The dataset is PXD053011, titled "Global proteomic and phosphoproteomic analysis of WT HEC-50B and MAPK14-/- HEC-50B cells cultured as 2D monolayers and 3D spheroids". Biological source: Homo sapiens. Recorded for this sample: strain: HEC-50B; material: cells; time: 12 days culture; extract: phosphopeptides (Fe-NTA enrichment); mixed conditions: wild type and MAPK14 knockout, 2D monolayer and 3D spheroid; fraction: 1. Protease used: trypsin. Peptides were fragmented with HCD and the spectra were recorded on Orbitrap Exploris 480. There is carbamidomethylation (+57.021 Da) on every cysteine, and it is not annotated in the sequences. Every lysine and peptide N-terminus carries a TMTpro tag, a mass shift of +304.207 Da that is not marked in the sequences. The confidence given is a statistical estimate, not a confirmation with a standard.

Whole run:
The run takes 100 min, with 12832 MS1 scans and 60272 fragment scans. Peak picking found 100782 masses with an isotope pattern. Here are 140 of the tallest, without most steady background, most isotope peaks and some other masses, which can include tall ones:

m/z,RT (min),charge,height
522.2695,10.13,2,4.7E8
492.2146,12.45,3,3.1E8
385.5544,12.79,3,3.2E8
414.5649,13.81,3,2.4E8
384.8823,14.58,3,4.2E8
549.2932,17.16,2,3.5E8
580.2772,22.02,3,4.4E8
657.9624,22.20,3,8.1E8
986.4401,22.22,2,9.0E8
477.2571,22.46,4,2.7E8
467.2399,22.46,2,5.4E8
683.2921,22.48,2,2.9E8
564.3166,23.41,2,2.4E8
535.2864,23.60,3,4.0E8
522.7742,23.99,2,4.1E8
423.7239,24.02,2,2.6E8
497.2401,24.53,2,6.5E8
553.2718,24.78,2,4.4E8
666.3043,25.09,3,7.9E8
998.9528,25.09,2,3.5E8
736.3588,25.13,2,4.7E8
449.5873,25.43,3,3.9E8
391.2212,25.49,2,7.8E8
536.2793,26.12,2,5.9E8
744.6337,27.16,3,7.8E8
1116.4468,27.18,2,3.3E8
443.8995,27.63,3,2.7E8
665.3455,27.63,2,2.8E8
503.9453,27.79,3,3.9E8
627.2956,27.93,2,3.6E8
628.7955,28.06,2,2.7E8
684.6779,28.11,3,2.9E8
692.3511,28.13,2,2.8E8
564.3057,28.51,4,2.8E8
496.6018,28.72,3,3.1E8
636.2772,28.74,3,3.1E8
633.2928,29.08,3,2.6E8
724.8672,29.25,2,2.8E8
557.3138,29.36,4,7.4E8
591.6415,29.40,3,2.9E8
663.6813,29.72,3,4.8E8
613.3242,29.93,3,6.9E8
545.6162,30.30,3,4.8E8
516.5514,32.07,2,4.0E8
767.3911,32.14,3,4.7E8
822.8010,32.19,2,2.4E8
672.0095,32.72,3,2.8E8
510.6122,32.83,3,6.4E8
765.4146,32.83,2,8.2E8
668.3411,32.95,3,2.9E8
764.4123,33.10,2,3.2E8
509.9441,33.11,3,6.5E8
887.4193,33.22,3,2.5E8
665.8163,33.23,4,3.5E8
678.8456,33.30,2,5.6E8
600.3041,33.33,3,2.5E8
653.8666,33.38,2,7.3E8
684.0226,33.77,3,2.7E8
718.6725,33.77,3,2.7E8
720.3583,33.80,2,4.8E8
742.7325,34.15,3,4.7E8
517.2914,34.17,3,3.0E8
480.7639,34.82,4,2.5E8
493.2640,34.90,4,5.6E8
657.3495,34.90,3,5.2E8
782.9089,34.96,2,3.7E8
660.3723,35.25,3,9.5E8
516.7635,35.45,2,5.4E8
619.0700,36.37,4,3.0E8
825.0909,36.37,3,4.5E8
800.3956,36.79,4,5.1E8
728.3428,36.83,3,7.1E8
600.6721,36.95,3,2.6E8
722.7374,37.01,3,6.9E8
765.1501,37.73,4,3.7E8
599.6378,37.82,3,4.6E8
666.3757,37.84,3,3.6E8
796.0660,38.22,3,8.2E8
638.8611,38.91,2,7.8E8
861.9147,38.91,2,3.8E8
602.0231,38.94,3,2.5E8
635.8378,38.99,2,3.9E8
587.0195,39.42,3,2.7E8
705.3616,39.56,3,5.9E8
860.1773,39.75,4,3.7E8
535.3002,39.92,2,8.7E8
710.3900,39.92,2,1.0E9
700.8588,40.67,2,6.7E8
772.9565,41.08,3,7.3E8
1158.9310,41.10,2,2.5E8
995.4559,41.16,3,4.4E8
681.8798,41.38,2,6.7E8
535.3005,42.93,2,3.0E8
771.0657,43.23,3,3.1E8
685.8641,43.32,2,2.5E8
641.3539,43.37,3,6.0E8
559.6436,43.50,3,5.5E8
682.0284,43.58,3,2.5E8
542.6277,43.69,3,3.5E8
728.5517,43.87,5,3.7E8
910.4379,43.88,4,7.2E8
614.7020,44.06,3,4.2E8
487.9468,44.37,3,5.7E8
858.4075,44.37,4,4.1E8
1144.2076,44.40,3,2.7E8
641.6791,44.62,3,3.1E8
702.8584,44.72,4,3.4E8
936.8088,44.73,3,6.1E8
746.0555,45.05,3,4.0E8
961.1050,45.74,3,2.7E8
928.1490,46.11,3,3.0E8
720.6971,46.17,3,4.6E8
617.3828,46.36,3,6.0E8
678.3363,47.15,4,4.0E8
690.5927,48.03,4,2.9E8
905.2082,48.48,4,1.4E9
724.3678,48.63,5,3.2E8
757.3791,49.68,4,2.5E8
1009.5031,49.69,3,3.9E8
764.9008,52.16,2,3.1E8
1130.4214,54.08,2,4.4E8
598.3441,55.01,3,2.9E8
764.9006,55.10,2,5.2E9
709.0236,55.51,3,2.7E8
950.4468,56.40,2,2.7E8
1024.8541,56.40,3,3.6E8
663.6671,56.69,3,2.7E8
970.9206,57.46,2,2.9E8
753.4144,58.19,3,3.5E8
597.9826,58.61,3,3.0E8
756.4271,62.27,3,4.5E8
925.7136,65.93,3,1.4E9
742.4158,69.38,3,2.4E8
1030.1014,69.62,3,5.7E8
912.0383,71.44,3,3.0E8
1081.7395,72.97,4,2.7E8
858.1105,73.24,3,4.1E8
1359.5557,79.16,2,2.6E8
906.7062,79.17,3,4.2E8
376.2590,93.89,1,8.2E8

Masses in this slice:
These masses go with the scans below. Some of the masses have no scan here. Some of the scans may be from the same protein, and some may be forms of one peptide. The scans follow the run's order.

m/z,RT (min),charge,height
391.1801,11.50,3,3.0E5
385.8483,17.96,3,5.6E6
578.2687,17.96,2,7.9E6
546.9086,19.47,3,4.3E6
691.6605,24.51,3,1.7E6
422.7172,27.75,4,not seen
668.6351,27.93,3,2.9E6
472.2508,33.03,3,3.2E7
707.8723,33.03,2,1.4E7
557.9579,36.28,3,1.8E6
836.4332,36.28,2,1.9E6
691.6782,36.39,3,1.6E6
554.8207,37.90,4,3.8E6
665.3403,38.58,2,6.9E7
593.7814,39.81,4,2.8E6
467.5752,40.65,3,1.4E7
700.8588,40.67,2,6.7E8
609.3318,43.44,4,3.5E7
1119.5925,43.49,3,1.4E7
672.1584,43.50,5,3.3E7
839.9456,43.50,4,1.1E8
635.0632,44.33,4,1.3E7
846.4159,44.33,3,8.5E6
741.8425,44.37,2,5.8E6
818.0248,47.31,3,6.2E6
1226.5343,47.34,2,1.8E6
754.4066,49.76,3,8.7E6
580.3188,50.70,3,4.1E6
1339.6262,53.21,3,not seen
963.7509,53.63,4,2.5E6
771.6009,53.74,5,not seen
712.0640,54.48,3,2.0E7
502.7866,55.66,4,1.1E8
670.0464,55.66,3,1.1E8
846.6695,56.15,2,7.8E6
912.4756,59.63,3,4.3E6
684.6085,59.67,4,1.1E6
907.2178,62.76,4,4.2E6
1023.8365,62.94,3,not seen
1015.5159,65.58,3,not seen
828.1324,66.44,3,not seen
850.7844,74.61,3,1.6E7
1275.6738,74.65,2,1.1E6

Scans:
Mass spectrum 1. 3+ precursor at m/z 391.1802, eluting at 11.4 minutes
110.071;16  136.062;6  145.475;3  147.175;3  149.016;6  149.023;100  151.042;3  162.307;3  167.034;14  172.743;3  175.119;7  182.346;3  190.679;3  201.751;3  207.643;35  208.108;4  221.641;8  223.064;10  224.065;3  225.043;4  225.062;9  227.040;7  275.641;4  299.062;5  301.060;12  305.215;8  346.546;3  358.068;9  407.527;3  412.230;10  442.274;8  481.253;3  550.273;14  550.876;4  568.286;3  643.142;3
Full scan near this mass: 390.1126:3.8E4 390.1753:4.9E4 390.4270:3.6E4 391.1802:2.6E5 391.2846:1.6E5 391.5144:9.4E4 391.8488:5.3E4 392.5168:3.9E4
Fragment ions: 175.12 [y1 +R], 442.27 [b1 +H], 221.64 [b1++], 412.23 [y4-CH4SO], 110.07 [imm H], 305.22 [cleaved tag]
Top hit: HSS[+79.9663]PM[+15.9949]GR
ID confidence: 0.55
Lower-ranked matches: HS[+79.9663]SPM[+15.9949]GR [0.25]; another sequence or form [0.20]
Localization is not certain.

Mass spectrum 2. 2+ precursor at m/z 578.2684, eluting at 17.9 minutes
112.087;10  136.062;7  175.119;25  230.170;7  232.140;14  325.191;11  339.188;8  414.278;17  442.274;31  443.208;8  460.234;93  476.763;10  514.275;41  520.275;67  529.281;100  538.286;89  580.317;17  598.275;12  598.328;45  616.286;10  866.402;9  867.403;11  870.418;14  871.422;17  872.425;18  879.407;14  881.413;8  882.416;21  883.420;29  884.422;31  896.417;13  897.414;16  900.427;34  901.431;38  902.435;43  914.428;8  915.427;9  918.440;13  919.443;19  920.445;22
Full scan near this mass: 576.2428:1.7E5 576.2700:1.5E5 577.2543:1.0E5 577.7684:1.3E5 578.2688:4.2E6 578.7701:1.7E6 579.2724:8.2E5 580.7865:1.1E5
Fragment ions: 175.12 [y1 +R], 232.14 [y2 +G], 460.23 [y4 +PM], 442.27 [b1 +H], 443.21 [y4-NH3], 616.29 [y6-H3PO4], 598.33 [b3-H3PO4], 414.28 [a1], 529.28 [prec-H3PO4++], 112.09 [imm R-NH3]
Top hit: HSS[+79.9663]PMGR
ID confidence: 0.95

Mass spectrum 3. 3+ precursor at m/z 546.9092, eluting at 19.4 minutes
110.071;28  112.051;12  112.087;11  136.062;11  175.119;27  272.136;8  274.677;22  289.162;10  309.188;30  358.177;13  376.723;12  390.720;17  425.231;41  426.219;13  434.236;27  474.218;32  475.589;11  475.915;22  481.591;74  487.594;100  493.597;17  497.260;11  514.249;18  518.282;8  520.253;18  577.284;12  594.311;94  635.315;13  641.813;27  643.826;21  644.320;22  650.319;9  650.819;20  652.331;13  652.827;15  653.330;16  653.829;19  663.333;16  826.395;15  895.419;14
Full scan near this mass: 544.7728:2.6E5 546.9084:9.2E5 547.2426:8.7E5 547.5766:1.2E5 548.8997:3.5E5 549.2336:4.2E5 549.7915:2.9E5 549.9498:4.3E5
Fragment ions: 175.12 [y1 +R], 289.16 [y2 +N], 426.22 [y3 +H], 497.26 [y4 +A], 594.31 [y5 +P], 274.68 [b2++ +SR], 358.18 [b3++ +S[+79.9663]], 272.14 [y2-NH3], 577.28 [y5-NH3], 663.33 [y6-H3PO4], 826.40 [y7-H3PO4], 309.19 [b3-H3PO4++], 390.72 [b4-H3PO4++], 474.22 [b5-H3PO4++], 514.25 [prec-H3PO4+++], 110.07 [imm H], 112.09 [imm R-NH3]
Top hit: SRS[+79.9663]YS[+79.9663]PAHNR
ID confidence: 0.80
Lower-ranked matches: S[+79.9663]RSYS[+79.9663]PAHNR [0.15]
Localization is not certain.

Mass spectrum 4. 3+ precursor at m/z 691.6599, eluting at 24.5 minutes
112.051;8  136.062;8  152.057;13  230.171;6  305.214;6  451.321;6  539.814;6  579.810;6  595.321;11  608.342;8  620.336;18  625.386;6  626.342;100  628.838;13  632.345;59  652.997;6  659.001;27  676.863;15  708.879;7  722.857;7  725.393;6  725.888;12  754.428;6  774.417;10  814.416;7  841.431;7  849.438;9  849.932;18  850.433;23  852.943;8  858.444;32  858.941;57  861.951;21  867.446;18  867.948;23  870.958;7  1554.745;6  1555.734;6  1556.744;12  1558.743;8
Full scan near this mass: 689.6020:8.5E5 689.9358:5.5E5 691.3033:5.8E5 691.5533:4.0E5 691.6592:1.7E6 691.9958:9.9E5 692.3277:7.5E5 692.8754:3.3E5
Fragment ions: 451.32 [y1 +K], 625.39 [y3 +SS], 754.43 [y4 +E], 539.81 [y7-H3PO4++], 608.34 [y8-H3PO4++], 708.88 [y10-H3PO4++], 659.00 [prec-H3PO4+++], 305.21 [cleaved tag]
Top hit: SS[+79.9663]SNHS[+79.9663]RVESSK
ID confidence: 0.55
Lower-ranked matches: S[+79.9663]SSNHS[+79.9663]RVESSK [0.30]; another sequence or form [0.15]
Localization is not certain.

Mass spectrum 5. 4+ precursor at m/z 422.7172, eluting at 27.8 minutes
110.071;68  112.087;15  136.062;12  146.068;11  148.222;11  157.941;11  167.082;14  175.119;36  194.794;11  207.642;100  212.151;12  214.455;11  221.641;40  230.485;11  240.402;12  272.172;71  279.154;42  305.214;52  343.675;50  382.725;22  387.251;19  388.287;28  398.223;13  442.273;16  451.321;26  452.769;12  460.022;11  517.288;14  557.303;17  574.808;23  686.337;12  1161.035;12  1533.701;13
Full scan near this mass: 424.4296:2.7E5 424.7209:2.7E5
Fragment ions: 175.12 [y1 +R], 272.17 [y2 +P], 442.27 [b1 +H], 221.64 [b1++], 557.30 [b2 +D], 279.15 [b2++], 686.34 [b3 +E], 343.68 [b3++], 387.25 [y4-H3PO4++], 452.77 [y5-H3PO4++], 517.29 [y6-H3PO4++], 574.81 [y7-H3PO4++], 398.22 [prec-H3PO4++++], 110.07 [imm H], 112.09 [imm R-NH3], 305.21 [cleaved tag]
Top hit: HDEMKS[+79.9663]PR
ID confidence: 0.99

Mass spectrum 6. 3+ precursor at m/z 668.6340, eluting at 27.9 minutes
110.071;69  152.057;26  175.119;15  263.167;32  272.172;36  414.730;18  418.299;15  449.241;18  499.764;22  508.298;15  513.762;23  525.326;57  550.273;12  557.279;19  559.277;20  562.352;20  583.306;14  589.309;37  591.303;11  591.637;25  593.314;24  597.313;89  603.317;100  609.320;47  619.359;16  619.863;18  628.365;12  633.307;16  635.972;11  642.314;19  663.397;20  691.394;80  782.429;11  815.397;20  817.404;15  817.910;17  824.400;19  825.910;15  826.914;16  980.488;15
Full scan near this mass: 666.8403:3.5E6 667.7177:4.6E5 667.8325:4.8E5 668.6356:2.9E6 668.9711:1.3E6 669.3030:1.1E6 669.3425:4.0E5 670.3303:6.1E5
Fragment ions: 175.12 [y1 +R], 272.17 [y2 +P], 525.33 [y4 +PR], 263.17 [y4++], 418.30 [b1 +L], 562.35 [b3 +SG], 691.39 [b4 +E], 414.73 [b5++ +H], 508.30 [y4-NH3], 782.43 [y7-H3PO4], 449.24 [b6-H3PO4++], 513.76 [b7-H3PO4++], 557.28 [b8-H3PO4++], 663.40 [a4], 635.97 [prec-H3PO4+++], 110.07 [imm H]
Top hit: LSGEHS[+79.9663]ESST[+79.9663]PRPR
ID confidence: 0.90

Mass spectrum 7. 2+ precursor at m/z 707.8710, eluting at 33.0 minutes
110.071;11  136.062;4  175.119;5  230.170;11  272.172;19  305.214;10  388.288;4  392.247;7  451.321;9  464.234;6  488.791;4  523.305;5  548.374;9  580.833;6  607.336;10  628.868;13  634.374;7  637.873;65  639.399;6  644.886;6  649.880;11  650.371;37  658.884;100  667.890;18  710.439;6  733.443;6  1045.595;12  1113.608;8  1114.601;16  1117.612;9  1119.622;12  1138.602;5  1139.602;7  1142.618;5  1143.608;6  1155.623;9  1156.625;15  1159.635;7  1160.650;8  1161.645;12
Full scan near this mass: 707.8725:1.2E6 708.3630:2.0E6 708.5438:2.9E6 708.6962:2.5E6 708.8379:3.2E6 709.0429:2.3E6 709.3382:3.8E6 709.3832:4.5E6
Fragment ions: 175.12 [y1 +R], 272.17 [y2 +P], 392.25 [b1 +S], 634.37 [b3 +LE], 733.44 [b4 +V], 488.79 [b6++ +SR], 1045.60 [b7-H3PO4], 523.31 [b7-H3PO4++], 658.88 [prec-H3PO4++], 305.21 [cleaved tag]
Top hit: SLEVSRS[+79.9663]PR
ID confidence: 0.98

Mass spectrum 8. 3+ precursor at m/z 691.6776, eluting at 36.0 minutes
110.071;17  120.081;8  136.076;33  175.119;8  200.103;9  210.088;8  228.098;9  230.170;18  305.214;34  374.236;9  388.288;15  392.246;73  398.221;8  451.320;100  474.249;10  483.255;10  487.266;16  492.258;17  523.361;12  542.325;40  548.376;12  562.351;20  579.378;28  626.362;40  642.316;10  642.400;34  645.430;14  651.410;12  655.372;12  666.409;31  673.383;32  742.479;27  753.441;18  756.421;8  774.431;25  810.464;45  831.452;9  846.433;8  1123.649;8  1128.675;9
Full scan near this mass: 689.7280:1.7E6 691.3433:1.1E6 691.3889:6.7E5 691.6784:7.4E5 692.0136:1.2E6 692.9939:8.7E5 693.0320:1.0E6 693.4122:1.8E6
Fragment ions: 451.32 [y1 +K], 579.38 [y2 +Q], 666.41 [y3 +S], 753.44 [y4 +S], 810.46 [y5 +G], 487.27 [y6++ +Y], 392.25 [b1 +S], 673.38 [b4 +PPS], 774.43 [b5 +T], 831.45 [b6 +G], 562.35 [y2-NH3], 655.37 [b4-H2O], 756.42 [b5-H2O], 136.08 [imm Y], 305.21 [cleaved tag]
Top hit: SPPSTGS[+79.9663]TYGSSQK isolated at M+1
ID confidence: 0.75
Lower-ranked matches: SPPSTGST[+79.9663]YGSSQK isolated at M+1 [0.20]
Localization is not certain.

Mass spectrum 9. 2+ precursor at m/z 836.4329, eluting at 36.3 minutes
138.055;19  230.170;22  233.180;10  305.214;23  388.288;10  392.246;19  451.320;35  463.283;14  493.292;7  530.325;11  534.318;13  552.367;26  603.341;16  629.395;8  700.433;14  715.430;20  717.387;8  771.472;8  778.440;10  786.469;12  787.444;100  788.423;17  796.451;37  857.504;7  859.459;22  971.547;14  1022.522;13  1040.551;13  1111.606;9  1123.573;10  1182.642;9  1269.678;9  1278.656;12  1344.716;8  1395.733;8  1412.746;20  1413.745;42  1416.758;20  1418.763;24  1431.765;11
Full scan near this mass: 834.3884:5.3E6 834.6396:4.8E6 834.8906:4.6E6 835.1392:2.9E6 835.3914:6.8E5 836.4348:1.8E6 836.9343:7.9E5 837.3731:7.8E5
Fragment ions: 451.32 [y1 +K], 552.37 [y2 +T], 715.43 [y3 +Y], 786.47 [y4 +A], 857.50 [y5 +A], 971.55 [y7 +GG], 392.25 [b1 +S], 463.28 [b2 +A], 534.32 [b3 +A], 1111.61 [y9-H3PO4], 1182.64 [y10-H3PO4], 603.34 [b4-H3PO4], 717.39 [b6-H3PO4], 788.42 [b7-H3PO4], 859.46 [b8-H3PO4], 1022.52 [b9-H3PO4], 1123.57 [b10-H3PO4], 787.44 [prec-H3PO4++], 305.21 [cleaved tag]
Top hit: SAAS[+79.9663]GGAAYTK
ID confidence: 0.99

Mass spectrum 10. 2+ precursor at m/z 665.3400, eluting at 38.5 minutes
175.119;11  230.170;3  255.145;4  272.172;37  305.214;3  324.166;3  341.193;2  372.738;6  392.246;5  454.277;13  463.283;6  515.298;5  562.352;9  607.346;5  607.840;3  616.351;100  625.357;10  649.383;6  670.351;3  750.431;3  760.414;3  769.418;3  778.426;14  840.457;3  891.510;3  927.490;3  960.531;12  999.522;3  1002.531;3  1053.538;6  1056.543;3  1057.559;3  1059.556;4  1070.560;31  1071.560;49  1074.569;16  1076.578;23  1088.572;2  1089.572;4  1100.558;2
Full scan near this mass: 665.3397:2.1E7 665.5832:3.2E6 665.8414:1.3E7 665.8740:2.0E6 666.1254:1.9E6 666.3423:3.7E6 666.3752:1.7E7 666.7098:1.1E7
Fragment ions: 175.12 [y1 +R], 272.17 [y2 +P], 392.25 [b1 +S], 463.28 [b2 +A], 562.35 [b3 +V], 649.38 [b4 +S], 778.43 [b5 +E], 891.51 [b6 +L], 255.15 [y2-NH3], 341.19 [y3-H3PO4], 454.28 [y4-H3PO4], 670.35 [y6-H3PO4], 769.42 [y7-H3PO4], 840.46 [y8-H3PO4], 760.41 [b5-H2O], 960.53 [b7-H3PO4], 750.43 [a5], 616.35 [prec-H3PO4++], 305.21 [cleaved tag]
Top hit: SAVSELS[+79.9663]PR
ID confidence: 0.99

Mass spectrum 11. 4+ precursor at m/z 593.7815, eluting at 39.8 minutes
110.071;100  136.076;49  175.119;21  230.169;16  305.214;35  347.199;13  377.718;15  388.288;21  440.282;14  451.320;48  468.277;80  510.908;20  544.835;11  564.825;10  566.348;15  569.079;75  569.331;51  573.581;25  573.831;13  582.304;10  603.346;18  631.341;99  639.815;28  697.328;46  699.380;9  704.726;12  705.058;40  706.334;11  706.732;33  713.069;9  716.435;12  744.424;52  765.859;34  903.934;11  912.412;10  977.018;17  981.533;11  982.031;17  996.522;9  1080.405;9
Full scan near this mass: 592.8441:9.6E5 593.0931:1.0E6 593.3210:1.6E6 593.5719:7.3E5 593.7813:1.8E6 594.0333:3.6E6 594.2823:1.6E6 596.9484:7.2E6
Fragment ions: 451.32 [y1 +K], 566.35 [y2 +D], 468.28 [b1 +Y], 631.34 [b2 +Y], 744.42 [b3 +L], 582.30 [y8-H3PO4++], 639.82 [y9-H3PO4++], 697.33 [y10-H3PO4++], 765.86 [y11-H3PO4++], 903.93 [y13-H3PO4++], 912.41 [b13-H3PO4++], 440.28 [a1], 603.35 [a2], 716.44 [a3], 110.07 [imm H], 136.08 [imm Y], 305.21 [cleaved tag]
Top hit: YYLHDDREGEGS[+79.9663]DK
ID confidence: 0.99

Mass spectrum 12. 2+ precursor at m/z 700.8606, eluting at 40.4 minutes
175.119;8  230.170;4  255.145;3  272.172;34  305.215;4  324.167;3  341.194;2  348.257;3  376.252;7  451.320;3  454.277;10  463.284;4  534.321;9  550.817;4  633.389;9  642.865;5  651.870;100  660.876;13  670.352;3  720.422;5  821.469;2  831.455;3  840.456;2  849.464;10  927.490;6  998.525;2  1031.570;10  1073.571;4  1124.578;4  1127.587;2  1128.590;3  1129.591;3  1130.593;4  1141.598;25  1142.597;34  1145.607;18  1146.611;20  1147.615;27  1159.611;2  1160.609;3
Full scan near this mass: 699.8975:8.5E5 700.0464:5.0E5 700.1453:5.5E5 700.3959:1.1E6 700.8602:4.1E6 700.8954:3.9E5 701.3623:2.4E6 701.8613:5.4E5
Relative to scan 10, the neutral mass is about 71.04 Da heavier. The peaks in common include that scan's y1 and y2. Shifted by that mass: scan 10's b1 to 463.28 (b2 here), b2 to 534.32 (b3 here), b3 to 633.39 (b4 here), b4 to 720.42 (b5 here), b5 to 849.46 (b6 here).
Fragment ions: 175.12 [y1 +R], 272.17 [y2 +P], 376.25 [b1 +A], 463.28 [b2 +S], 534.32 [b3 +A], 633.39 [b4 +V], 720.42 [b5 +S], 849.46 [b6 +E], 255.15 [y2-NH3], 341.19 [y3-H3PO4], 454.28 [y4-H3PO4], 670.35 [y6-H3PO4], 840.46 [y8-H3PO4], 927.49 [y9-H3PO4], 831.46 [b6-H2O], 1031.57 [b8-H3PO4], 348.26 [a1], 821.47 [a6], 651.87 [prec-H3PO4++], 305.22 [cleaved tag]
Top hit: ASAVSELS[+79.9663]PR
ID confidence: 0.99

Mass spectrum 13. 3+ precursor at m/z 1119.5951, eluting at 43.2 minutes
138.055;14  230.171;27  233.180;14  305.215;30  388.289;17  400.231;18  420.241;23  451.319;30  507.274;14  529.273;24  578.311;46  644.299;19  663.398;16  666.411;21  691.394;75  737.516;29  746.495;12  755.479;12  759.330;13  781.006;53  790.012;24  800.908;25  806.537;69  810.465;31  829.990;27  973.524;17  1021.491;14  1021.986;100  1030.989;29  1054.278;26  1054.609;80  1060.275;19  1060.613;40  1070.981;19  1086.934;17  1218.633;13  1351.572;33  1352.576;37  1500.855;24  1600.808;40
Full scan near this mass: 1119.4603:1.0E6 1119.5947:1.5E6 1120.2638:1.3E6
Fragment ions: 451.32 [y1 +K], 666.41 [y3 +SQ], 810.47 [y5 +GS], 973.52 [y6 +Y], 1218.63 [y9 +GST], 1600.81 [y13], 800.91 [y13++], 737.52 [b1 +K], 529.27 [y7-NH3++], 806.54 [b2-H3PO4], 746.50 [b6-H3PO4++], 829.99 [b7-H3PO4++], 1086.93 [prec-H3PO4+++], 305.22 [cleaved tag]
Top hit: KS[+79.9663]PVGKS[+79.9663]PPSTGSTYGSSQK
ID confidence: 0.90

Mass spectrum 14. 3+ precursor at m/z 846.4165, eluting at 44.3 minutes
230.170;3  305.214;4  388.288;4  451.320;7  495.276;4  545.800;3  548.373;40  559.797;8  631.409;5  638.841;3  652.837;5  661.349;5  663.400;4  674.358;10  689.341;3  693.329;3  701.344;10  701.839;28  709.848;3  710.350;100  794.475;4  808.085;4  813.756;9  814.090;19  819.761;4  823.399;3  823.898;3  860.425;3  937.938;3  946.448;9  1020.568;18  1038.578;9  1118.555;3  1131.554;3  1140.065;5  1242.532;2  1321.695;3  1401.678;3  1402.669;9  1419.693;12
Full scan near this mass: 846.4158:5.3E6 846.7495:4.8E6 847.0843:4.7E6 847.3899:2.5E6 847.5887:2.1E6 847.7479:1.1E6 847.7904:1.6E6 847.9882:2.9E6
Fragment ions: 451.32 [y1 +K], 548.37 [y2 +P], 1118.56 [y6], 495.28 [b5++], 559.80 [b6++ +E], 652.84 [b7++ +W], 1419.69 [b8 +D], 710.35 [b8++], 823.40 [b10++ +PE], 631.41 [y3-H3PO4], 794.48 [y4-H3PO4], 1020.57 [y6-H3PO4], 1401.68 [b8-H2O], 1402.67 [b8-NH3], 701.34 [b8-H2O++], 701.84 [b8-NH3++], 946.45 [b12-H3PO4++], 813.76 [prec-H3PO4+++], 305.21 [cleaved tag], 814.09 [prec-H3PO4+++ isotope], 823.90 [b10++ isotope]
Top hit: RNREEEWDPEYT[+79.9663]PK
ID confidence: 0.99

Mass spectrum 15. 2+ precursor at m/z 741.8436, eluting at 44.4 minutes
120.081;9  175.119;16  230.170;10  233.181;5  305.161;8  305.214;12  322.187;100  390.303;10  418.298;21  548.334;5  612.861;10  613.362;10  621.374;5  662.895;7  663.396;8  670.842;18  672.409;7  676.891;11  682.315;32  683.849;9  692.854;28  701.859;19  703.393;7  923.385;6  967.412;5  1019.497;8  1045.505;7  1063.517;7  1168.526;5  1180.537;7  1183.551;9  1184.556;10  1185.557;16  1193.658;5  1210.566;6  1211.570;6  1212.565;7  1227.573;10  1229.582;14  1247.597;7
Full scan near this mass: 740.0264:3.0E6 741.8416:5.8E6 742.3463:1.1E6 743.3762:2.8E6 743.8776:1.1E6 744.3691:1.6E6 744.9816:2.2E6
Fragment ions: 175.12 [y1 +R], 322.19 [y2 +F], 682.32 [y6], 418.30 [b1 +I], 305.16 [y2-NH3], 967.41 [y9-H3PO4], 703.39 [b4-H3PO4], 1063.52 [b8-H3PO4], 390.30 [a1], 692.85 [prec-H3PO4++], 120.08 [imm F], 305.21 [cleaved tag]
Top hit: ITS[+79.9663]DTSGDFR
ID confidence: 0.65
Lower-ranked matches: IT[+79.9663]SDTSGDFR [0.20]; another sequence or form [0.15]
Localization is not certain.

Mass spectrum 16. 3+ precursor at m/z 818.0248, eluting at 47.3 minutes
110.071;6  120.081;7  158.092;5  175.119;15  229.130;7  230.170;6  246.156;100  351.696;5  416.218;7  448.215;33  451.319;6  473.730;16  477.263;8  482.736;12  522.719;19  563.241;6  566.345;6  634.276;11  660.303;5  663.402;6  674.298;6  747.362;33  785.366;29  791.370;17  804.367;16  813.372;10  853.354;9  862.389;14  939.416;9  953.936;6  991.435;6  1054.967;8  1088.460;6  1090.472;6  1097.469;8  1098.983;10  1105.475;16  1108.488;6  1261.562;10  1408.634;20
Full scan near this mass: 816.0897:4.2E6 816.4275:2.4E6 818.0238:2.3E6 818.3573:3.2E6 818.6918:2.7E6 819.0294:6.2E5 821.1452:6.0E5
Fragment ions: 175.12 [y1 +R], 246.16 [y2 +A], 448.22 [y4 +SD], 563.24 [y5 +D], 634.28 [y6 +A], 747.36 [y7 +L], 862.39 [y8 +D], 991.44 [y9 +E], 1105.48 [y10 +N], 1261.56 [y12 +GV], 1408.63 [y13 +F], 477.26 [b2 +GD], 522.72 [b6++], 674.30 [b9++ +FGV], 853.35 [b12++ +NED], 158.09 [y1-NH3], 229.13 [y2-NH3], 939.42 [y17-H3PO4++], 351.70 [b4-H3PO4++], 416.22 [b5-H3PO4++], 473.73 [b6-H3PO4++], 804.37 [b12-H3PO4++], 953.94 [b15-H3PO4++], 1054.97 [b17-H3PO4++], 785.37 [prec-H3PO4+++], 120.08 [imm F]
Top hit: GDRS[+79.9663]EDFGVNEDLADSDAR
ID confidence: 0.99

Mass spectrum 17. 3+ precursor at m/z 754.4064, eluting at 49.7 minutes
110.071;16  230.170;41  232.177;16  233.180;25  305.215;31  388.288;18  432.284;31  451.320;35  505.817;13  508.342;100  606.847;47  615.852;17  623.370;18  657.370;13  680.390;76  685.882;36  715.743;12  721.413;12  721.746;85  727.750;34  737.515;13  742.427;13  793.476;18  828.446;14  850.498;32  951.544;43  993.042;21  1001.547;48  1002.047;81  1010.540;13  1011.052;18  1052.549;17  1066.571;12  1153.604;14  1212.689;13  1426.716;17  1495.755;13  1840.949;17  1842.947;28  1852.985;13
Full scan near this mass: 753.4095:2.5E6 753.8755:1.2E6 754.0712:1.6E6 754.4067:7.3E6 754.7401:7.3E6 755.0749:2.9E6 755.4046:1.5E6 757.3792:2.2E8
Fragment ions: 451.32 [y1 +K], 508.34 [y2 +G], 623.37 [y3 +D], 680.39 [y4 +G], 793.48 [y5 +L], 850.50 [y6 +G], 951.54 [y7 +T], 1066.57 [y8 +D], 1153.60 [y9 +S], 737.52 [b1 +K], 1426.72 [y12-H3PO4], 432.28 [b3-H3PO4++], 505.82 [b4-H3PO4++], 1212.69 [b6-H3PO4], 606.85 [b6-H3PO4++], 657.37 [b7-H3PO4++], 685.88 [b8-H3PO4++], 742.43 [b9-H3PO4++], 828.45 [b11-H3PO4++], 721.75 [prec-H3PO4+++], 305.22 [cleaved tag]
Top hit: KGS[+79.9663]FSDTGLGDGK
ID confidence: 0.99

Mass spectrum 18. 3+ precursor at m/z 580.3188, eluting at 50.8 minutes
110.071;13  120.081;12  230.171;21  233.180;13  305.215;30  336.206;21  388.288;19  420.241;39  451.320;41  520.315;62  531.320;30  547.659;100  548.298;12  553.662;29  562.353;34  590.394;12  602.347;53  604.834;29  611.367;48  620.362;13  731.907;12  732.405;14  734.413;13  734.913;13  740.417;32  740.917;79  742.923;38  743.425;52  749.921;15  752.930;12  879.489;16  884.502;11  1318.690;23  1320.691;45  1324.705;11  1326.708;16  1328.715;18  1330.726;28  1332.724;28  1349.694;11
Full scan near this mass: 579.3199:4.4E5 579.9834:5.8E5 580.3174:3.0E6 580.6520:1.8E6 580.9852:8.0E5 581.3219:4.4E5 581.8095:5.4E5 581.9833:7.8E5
Fragment ions: 451.32 [y1 +K], 520.32 [y6++], 420.24 [b1 +D], 590.39 [y2-NH3], 611.37 [y8-H3PO4++], 602.35 [b3-H3PO4], 547.66 [prec-H3PO4+++], 120.08 [imm F], 305.22 [cleaved tag]
Top hit: DIS[+79.9663]PSTFRK
ID confidence: 0.65
Lower-ranked matches: another sequence or form [0.35]

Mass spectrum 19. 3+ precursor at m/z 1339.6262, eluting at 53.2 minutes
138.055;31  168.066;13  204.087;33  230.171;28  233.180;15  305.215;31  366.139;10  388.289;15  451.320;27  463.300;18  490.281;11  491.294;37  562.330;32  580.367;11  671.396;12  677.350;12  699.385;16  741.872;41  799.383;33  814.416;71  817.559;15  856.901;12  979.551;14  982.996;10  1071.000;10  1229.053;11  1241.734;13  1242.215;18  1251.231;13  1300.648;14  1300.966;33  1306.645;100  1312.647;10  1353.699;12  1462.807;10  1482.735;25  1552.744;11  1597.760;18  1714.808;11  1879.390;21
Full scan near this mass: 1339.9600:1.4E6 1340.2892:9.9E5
Fragment ions: 451.32 [y1 +K], 580.37 [y2 +E], 979.55 [y5 +NRE], 490.28 [y5++], 1353.70 [y9], 677.35 [y9++], 1482.74 [y10 +E], 741.87 [y10++], 1597.76 [y11 +D], 799.38 [y11++], 856.90 [y12++ +D], 1071.00 [y16++], 491.29 [b1 +W], 562.33 [b2 +A], 699.39 [b3 +H], 814.42 [b4 +D], 1552.74 [y22-H3PO4++], 1462.81 [b7-H3PO4], 463.30 [a1], 671.40 [a3], 1306.65 [prec-H3PO4+++], 305.22 [cleaved tag]
Top hit: WAHDKFS[+79.9663]GEEGEIEDDESGTENREEK isolated at M+1
ID confidence: 0.99

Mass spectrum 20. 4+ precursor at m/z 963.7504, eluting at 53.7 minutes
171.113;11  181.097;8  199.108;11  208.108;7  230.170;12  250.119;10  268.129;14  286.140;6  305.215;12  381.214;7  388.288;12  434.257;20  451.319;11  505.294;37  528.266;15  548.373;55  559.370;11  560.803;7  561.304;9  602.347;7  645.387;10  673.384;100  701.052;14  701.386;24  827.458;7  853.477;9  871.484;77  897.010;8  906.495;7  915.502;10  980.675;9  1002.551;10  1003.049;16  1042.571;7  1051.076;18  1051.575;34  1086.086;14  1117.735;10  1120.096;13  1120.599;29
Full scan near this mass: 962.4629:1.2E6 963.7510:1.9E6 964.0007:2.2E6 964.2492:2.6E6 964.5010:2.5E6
Fragment ions: 451.32 [y1 +K], 548.37 [y2 +P], 980.68 [y3 +K], 1117.74 [y4 +H], 559.37 [y4++], 1002.55 [y12++], 1051.08 [y13++ +P], 701.05 [y13+++], 434.26 [b1 +E], 505.29 [b2 +A], 602.35 [b3 +P], 673.38 [b4 +A], 871.48 [b6 +PT], 1042.57 [y13-NH3++], 853.48 [b6-H2O], 1051.58 [b8-H2O], 645.39 [a4], 171.11 [PT-CO internal], 181.10 [PT-H2O internal], 199.11 [PT internal], 268.13 [PTS-H2O internal], 286.14 [PTS internal], 528.27 [PTSLE internal], 305.22 [cleaved tag], 701.39 [y13+++ isotope], 1003.05 [y12++ isotope]
Top hit: EAPAPTPTSLEVSS[+79.9663]PPDTTEEVDHKPK
ID confidence: 0.55
Lower-ranked matches: EAPAPTPTSLEVS[+79.9663]SPPDTTEEVDHKPK [0.10]; EAPAPTPTS[+79.9663]LEVSSPPDTTEEVDHKPK [0.10]; EAPAPTPT[+79.9663]SLEVSSPPDTTEEVDHKPK [0.10]
Localization is not certain.

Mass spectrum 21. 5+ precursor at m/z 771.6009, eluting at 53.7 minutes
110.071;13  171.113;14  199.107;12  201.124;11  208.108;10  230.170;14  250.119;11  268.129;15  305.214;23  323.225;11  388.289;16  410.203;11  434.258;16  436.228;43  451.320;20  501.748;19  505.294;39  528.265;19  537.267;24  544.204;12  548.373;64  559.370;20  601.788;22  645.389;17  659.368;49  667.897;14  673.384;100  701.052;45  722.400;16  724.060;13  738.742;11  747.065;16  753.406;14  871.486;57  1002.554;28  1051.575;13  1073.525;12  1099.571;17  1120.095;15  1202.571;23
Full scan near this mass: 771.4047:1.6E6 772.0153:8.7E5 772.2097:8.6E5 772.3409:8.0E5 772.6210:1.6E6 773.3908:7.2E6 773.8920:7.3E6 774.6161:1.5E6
Fragment ions: 451.32 [y1 +K], 548.37 [y2 +P], 559.37 [y4++ +HK], 1002.55 [y12++], 701.05 [y13+++ +P], 434.26 [b1 +E], 505.29 [b2 +A], 673.38 [b4 +PA], 871.49 [b6 +PT], 1051.58 [b8-H2O], 645.39 [a4], 171.11 [PT-CO internal], 199.11 [PT internal], 201.12 [SL internal], 528.27 [PTSLE internal], 110.07 [imm H], 305.21 [cleaved tag]
Top hit: EAPAPTPTSLEVSS[+79.9663]PPDTTEEVDHKPK isolated at M+2
ID confidence: 0.50
Lower-ranked matches: EAPAPTPTSLEVS[+79.9663]SPPDTTEEVDHKPK isolated at M+2 [0.15]; EAPAPTPTS[+79.9663]LEVSSPPDTTEEVDHKPK isolated at M+2 [0.10]; EAPAPTPT[+79.9663]SLEVSSPPDTTEEVDHKPK isolated at M+2 [0.10]; another sequence or form [0.15]
Localization is not certain.

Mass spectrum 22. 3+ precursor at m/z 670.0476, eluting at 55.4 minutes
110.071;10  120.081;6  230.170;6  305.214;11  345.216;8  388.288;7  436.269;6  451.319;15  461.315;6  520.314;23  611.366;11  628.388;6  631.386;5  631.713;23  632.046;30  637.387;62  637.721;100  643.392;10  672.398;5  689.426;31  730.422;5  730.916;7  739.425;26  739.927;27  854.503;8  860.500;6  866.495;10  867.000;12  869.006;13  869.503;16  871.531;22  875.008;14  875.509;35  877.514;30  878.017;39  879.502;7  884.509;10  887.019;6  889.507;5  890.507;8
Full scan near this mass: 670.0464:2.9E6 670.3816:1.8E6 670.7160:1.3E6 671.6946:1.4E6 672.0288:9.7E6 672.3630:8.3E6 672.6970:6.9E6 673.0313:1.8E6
Fragment ions: 451.32 [y1 +K], 520.31 [y6++], 461.32 [b1 +R], 689.43 [b3 +ID], 345.22 [b3++], 611.37 [y8-H3PO4++], 672.40 [b3-NH3], 871.53 [b5-H3PO4], 436.27 [b5-H3PO4++], 730.42 [b10-H3PO4++], 637.39 [prec-H3PO4+++], 120.08 [imm F], 305.21 [cleaved tag], 637.72 [prec-H3PO4+++ isotope]
Top hit: RIDIS[+79.9663]PSTFRK
ID confidence: 0.90

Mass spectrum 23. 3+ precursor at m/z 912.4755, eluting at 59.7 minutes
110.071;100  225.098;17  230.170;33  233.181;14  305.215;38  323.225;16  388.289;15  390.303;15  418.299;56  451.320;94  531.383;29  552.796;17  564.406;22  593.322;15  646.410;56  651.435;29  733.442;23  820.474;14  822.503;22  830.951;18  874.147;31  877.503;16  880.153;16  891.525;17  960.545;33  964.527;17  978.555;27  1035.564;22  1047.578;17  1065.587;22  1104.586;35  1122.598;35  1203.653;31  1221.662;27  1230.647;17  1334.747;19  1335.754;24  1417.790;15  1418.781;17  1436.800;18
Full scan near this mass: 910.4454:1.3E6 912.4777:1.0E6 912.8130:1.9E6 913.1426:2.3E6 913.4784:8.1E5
Fragment ions: 451.32 [y1 +K], 564.41 [y2 +L], 651.44 [y3 +S], 822.50 [y5 +GN], 418.30 [b1 +L], 531.38 [b2 +I], 646.41 [b3 +D], 733.44 [b4 +S], 820.47 [b5 +S], 877.50 [b6 +G], 964.53 [b7 +S], 1035.56 [b8 +A], 1122.60 [b9 +S], 1221.66 [b10 +V], 1334.75 [b11 +L], 891.53 [y6-H3PO4], 978.56 [y7-H3PO4], 1065.59 [y8-H3PO4], 1104.59 [b9-H2O], 1203.65 [b10-H2O], 1417.79 [b12-H2O], 390.30 [a1], 225.10 [HS internal], 110.07 [imm H], 305.22 [cleaved tag], 1335.75 [b11 isotope], 1418.78 [b12-H2O isotope]
Top hit: LIDSSGSASVLTHSSS[+79.9663]GNSLK
ID confidence: 0.90
Lower-ranked matches: LIDSSGSASVLTHSS[+79.9663]SGNSLK [0.10]
Localization is not certain.

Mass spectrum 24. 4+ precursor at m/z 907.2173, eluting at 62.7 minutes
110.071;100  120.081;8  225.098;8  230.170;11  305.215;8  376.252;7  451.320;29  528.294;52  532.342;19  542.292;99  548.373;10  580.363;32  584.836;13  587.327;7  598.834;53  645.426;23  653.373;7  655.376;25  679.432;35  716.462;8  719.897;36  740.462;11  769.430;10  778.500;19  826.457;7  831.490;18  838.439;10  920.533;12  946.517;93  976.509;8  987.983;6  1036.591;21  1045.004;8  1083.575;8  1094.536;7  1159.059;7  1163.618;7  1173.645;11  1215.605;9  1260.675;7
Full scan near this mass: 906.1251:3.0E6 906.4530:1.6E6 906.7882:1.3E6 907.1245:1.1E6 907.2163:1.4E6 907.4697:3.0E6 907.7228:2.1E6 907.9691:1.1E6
Fragment ions: 451.32 [y1 +K], 580.36 [y2 +E], 679.43 [y3 +V], 778.50 [y4 +V], 1036.59 [y6 +EE], 1173.65 [y7 +H], 587.33 [y7++], 1260.68 [y8 +S], 987.98 [y15++], 1045.00 [y16++ +N], 1094.54 [y17++ +V], 1159.06 [y18++ +E], 1215.61 [y19++ +I], 376.25 [b1 +A], 532.34 [b3 +GV], 645.43 [b4 +L], 716.46 [b5 +A], 831.49 [b6 +D], 946.52 [b7 +D], 1083.58 [b8 +H], 542.29 [b8++], 598.83 [b9++ +L], 655.38 [b10++ +I], 719.90 [b11++ +E], 769.43 [b12++ +V], 826.46 [b13++ +N], 976.51 [b16++ +GEN], 225.10 [SH internal], 110.07 [imm H], 305.22 [cleaved tag]
Top hit: AGVLADDHLIEVNGENVEDASHEEVVEK
ID confidence: 0.99

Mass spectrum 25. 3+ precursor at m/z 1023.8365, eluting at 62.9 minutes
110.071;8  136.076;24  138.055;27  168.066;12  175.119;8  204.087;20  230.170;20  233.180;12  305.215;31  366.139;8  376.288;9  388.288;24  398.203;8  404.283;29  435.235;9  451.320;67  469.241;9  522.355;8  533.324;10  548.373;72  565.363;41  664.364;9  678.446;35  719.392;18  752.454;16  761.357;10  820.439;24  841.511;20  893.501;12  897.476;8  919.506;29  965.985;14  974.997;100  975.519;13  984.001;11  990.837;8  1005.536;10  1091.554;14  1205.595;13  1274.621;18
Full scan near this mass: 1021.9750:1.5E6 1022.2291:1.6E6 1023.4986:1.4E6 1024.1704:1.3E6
Fragment ions: 451.32 [y1 +K], 565.36 [y2 +N], 678.45 [y3 +L], 841.51 [y4 +Y], 404.28 [b1 +V], 719.39 [b4 +GEE], 820.44 [b5 +T], 919.51 [b6 +V], 1091.55 [b8 +GD], 1205.60 [b9 +N], 1274.62 [b10-H3PO4], 376.29 [a1], 990.84 [prec-H3PO4+++], 136.08 [imm Y], 305.22 [cleaved tag]
Top hit: VGEETVGDNS[+79.9663]PSSVVEEQYLNK isolated at M+1
ID confidence: 0.70
Lower-ranked matches: VGEETVGDNSPSS[+79.9663]VVEEQYLNK isolated at M+1 [0.15]; VGEETVGDNSPS[+79.9663]SVVEEQYLNK isolated at M+1 [0.10]
Localization is not certain.

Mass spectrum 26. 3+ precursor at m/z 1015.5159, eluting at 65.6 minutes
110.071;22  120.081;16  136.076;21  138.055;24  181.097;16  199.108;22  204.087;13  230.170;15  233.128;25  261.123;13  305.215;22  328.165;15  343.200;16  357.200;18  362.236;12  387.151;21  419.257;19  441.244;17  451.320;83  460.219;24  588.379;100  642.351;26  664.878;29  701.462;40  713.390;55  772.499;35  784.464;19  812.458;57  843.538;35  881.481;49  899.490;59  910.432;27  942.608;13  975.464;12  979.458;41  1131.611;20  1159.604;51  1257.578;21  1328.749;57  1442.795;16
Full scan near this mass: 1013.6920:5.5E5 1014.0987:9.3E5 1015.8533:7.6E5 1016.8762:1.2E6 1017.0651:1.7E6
Fragment ions: 451.32 [y1 +K], 588.38 [y2 +H], 701.46 [y3 +L], 772.50 [y4 +A], 843.54 [y5 +A], 942.61 [y6 +V], 1328.75 [y10], 664.88 [y10++], 1442.80 [y11 +N], 362.24 [b1 +G], 419.26 [b2 +G], 910.43 [b7], 1257.58 [b10 +SPY], 642.35 [b5-H3PO4], 713.39 [b6-H3PO4], 812.46 [b7-H3PO4], 899.49 [b8-H3PO4], 979.46 [b8-H2O], 1159.60 [b10-H3PO4], 181.10 [PT-H2O internal], 199.11 [PT internal], 233.13 [PY-CO internal], 261.12 [PY internal], 387.15 [PSSD internal], 460.22 [PTFN internal], 110.07 [imm H], 120.08 [imm F], 136.08 [imm Y], 305.22 [cleaved tag]
Top hit: GGPGS[+79.9663]AVSPYPTFNPSSDVAALHK
ID confidence: 0.99

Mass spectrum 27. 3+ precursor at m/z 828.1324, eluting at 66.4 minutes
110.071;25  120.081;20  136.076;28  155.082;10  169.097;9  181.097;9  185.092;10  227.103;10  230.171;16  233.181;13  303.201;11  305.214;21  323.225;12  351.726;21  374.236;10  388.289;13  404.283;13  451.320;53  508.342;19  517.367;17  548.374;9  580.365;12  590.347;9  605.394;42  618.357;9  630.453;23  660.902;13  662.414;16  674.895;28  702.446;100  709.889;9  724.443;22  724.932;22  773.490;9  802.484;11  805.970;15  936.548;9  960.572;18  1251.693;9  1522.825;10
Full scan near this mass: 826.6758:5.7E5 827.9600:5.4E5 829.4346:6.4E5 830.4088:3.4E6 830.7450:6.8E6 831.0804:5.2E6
Fragment ions: 451.32 [y1 +K], 508.34 [y2 +G], 605.39 [y3 +P], 303.20 [y3++], 702.45 [y4 +P], 351.73 [y4++], 773.49 [y5 +A], 936.55 [y6 +Y], 618.36 [b6-H3PO4++], 674.90 [b7-H3PO4++], 805.97 [b9-H3PO4++], 155.08 [PG internal], 169.10 [AP internal], 136.08 [imm Y], 305.21 [cleaved tag]
Top hit: S[+79.9663]GKWEGLVYAPPGK isolated at M+1
ID confidence: 0.99

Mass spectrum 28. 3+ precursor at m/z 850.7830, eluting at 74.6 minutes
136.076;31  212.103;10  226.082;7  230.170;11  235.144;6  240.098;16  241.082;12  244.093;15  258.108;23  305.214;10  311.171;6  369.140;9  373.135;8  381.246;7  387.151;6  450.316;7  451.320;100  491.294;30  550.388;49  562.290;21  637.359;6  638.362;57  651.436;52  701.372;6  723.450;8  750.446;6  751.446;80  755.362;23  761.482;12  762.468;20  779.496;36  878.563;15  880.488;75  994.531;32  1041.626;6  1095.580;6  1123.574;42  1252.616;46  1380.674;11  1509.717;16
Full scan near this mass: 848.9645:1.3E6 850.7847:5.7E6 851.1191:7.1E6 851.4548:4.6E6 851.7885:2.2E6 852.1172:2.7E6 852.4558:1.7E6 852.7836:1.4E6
Fragment ions: 451.32 [y1 +K], 550.39 [y2 +V], 651.44 [y3 +T], 779.50 [y4 +Q], 878.56 [y5 +V], 1041.63 [y6 +Y], 491.29 [b1 +W], 638.36 [b2 +F], 751.45 [b3 +I], 880.49 [b4 +E], 994.53 [b5 +N], 1123.57 [b6 +E], 1252.62 [b7 +E], 1380.67 [b8 +Q], 1509.72 [b9 +E], 761.48 [y4-H2O], 762.47 [y4-NH3], 381.25 [y4-H2O++], 723.45 [a3], 1095.58 [a6], 226.08 [EN-H2O internal], 240.10 [EQ-H2O internal], 244.09 [EN internal], 258.11 [EQ internal], 369.14 [EEQ-H2O internal], 373.14 [ENE internal], 387.15 [EEQ internal], 136.08 [imm Y], 305.21 [cleaved tag]
Top hit: WFIENEEQEYVQTVK
ID confidence: 0.99

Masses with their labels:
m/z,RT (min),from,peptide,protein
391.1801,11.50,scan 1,HSS[+79.9663]PM[+15.9949]GR (site uncertain),CLIP2
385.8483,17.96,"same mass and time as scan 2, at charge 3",HSS[+79.9663]PMGR,CLIP2
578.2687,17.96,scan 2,HSS[+79.9663]PMGR,CLIP2
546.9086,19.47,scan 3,SRS[+79.9663]YS[+79.9663]PAHNR (site uncertain),THRAP3
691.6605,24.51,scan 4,SS[+79.9663]SNHS[+79.9663]RVESSK (site uncertain),THRAP3
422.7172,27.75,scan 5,HDEMKS[+79.9663]PR,THRAP3
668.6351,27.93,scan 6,LSGEHS[+79.9663]ESST[+79.9663]PRPR,POGZ
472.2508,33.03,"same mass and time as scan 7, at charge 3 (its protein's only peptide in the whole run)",SLEVSRS[+79.9663]PR,DPM1 (rests on one peptide)
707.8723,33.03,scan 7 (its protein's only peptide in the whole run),SLEVSRS[+79.9663]PR,DPM1 (rests on one peptide)
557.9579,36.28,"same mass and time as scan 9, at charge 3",SAAS[+79.9663]GGAAYTK,THRAP3
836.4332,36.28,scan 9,SAAS[+79.9663]GGAAYTK,THRAP3
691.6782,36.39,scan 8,SPPSTGS[+79.9663]TYGSSQK isolated at M+1 (site uncertain),THRAP3
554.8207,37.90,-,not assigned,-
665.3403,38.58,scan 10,SAVSELS[+79.9663]PR,THRAP3
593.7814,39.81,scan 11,YYLHDDREGEGS[+79.9663]DK,THRAP3
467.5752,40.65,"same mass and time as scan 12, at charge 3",ASAVSELS[+79.9663]PR,THRAP3
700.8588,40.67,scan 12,ASAVSELS[+79.9663]PR,THRAP3
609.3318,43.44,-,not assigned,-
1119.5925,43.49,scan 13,KS[+79.9663]PVGKS[+79.9663]PPSTGSTYGSSQK,THRAP3
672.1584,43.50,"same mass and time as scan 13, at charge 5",KS[+79.9663]PVGKS[+79.9663]PPSTGSTYGSSQK,THRAP3
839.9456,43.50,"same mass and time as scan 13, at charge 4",KS[+79.9663]PVGKS[+79.9663]PPSTGSTYGSSQK,THRAP3
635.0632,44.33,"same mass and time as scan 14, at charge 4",RNREEEWDPEYT[+79.9663]PK,THRAP3
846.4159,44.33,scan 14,RNREEEWDPEYT[+79.9663]PK,THRAP3
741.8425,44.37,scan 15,ITS[+79.9663]DTSGDFR (site uncertain),ANXA1
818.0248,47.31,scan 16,GDRS[+79.9663]EDFGVNEDLADSDAR,ANXA1
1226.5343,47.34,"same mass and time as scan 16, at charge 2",GDRS[+79.9663]EDFGVNEDLADSDAR,ANXA1
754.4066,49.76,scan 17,KGS[+79.9663]FSDTGLGDGK,THRAP3
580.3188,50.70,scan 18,DIS[+79.9663]PSTFRK (uncertain),"THRAP3, if the peptide is right"
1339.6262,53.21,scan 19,WAHDKFS[+79.9663]GEEGEIEDDESGTENREEK isolated at M+1,THRAP3
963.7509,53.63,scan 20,EAPAPTPTSLEVSS[+79.9663]PPDTTEEVDHKPK (site uncertain),PDZK1
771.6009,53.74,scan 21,EAPAPTPTSLEVSS[+79.9663]PPDTTEEVDHKPK isolated at M+2 (site uncertain),PDZK1
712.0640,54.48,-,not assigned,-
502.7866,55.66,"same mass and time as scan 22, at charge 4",RIDIS[+79.9663]PSTFRK,THRAP3
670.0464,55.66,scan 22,RIDIS[+79.9663]PSTFRK,THRAP3
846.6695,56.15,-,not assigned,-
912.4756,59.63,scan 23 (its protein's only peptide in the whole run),LIDSSGSASVLTHSSS[+79.9663]GNSLK (site uncertain),OSBPL9 (rests on one peptide)
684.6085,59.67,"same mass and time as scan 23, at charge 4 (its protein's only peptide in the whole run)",LIDSSGSASVLTHSSS[+79.9663]GNSLK (site uncertain),OSBPL9 (rests on one peptide)
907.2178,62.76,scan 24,AGVLADDHLIEVNGENVEDASHEEVVEK,PDZK1 (or a close relative)
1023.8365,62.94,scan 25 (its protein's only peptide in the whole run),VGEETVGDNS[+79.9663]PSSVVEEQYLNK isolated at M+1 (site uncertain),BDP1 (rests on one peptide)
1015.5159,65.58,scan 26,GGPGS[+79.9663]AVSPYPTFNPSSDVAALHK,ANXA1
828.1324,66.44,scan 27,S[+79.9663]GKWEGLVYAPPGK isolated at M+1,THRAP3
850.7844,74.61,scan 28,WFIENEEQEYVQTVK,ANXA1
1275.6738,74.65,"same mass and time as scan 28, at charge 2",WFIENEEQEYVQTVK,ANXA1

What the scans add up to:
- Scans 3, 4, 5, 8, 9, 10, 11, 12, 13, 14, 17, 19, 22 and 27: 14 peptides of Thyroid hormone receptor-associated protein 3 (THRAP3, Q9Y2W1). These scans cover residues 51-60, 162-173, 236-245, 314-333, 336-346, 375-387, 468-481, 678-688, 693-700, 863-876, 880-893 and 922-947 of its 955 residues. Scan 18 may belong here too.
- Scans 15, 16, 26 and 28: 4 peptides of Annexin A1 (ANXA1, P04083). These scans cover residues 12-26, 30-53, 168-177 and 186-204 of its 346 residues.
- Scans 20, 21 and 24: 2 peptides of Na(+)/H(+) exchange regulatory cofactor NHE-RF3 (PDZK1, Q5T2W1). These scans cover residues 172-199 and 351-377 of its 519 residues. 1 of the peptides could also come from a close relative.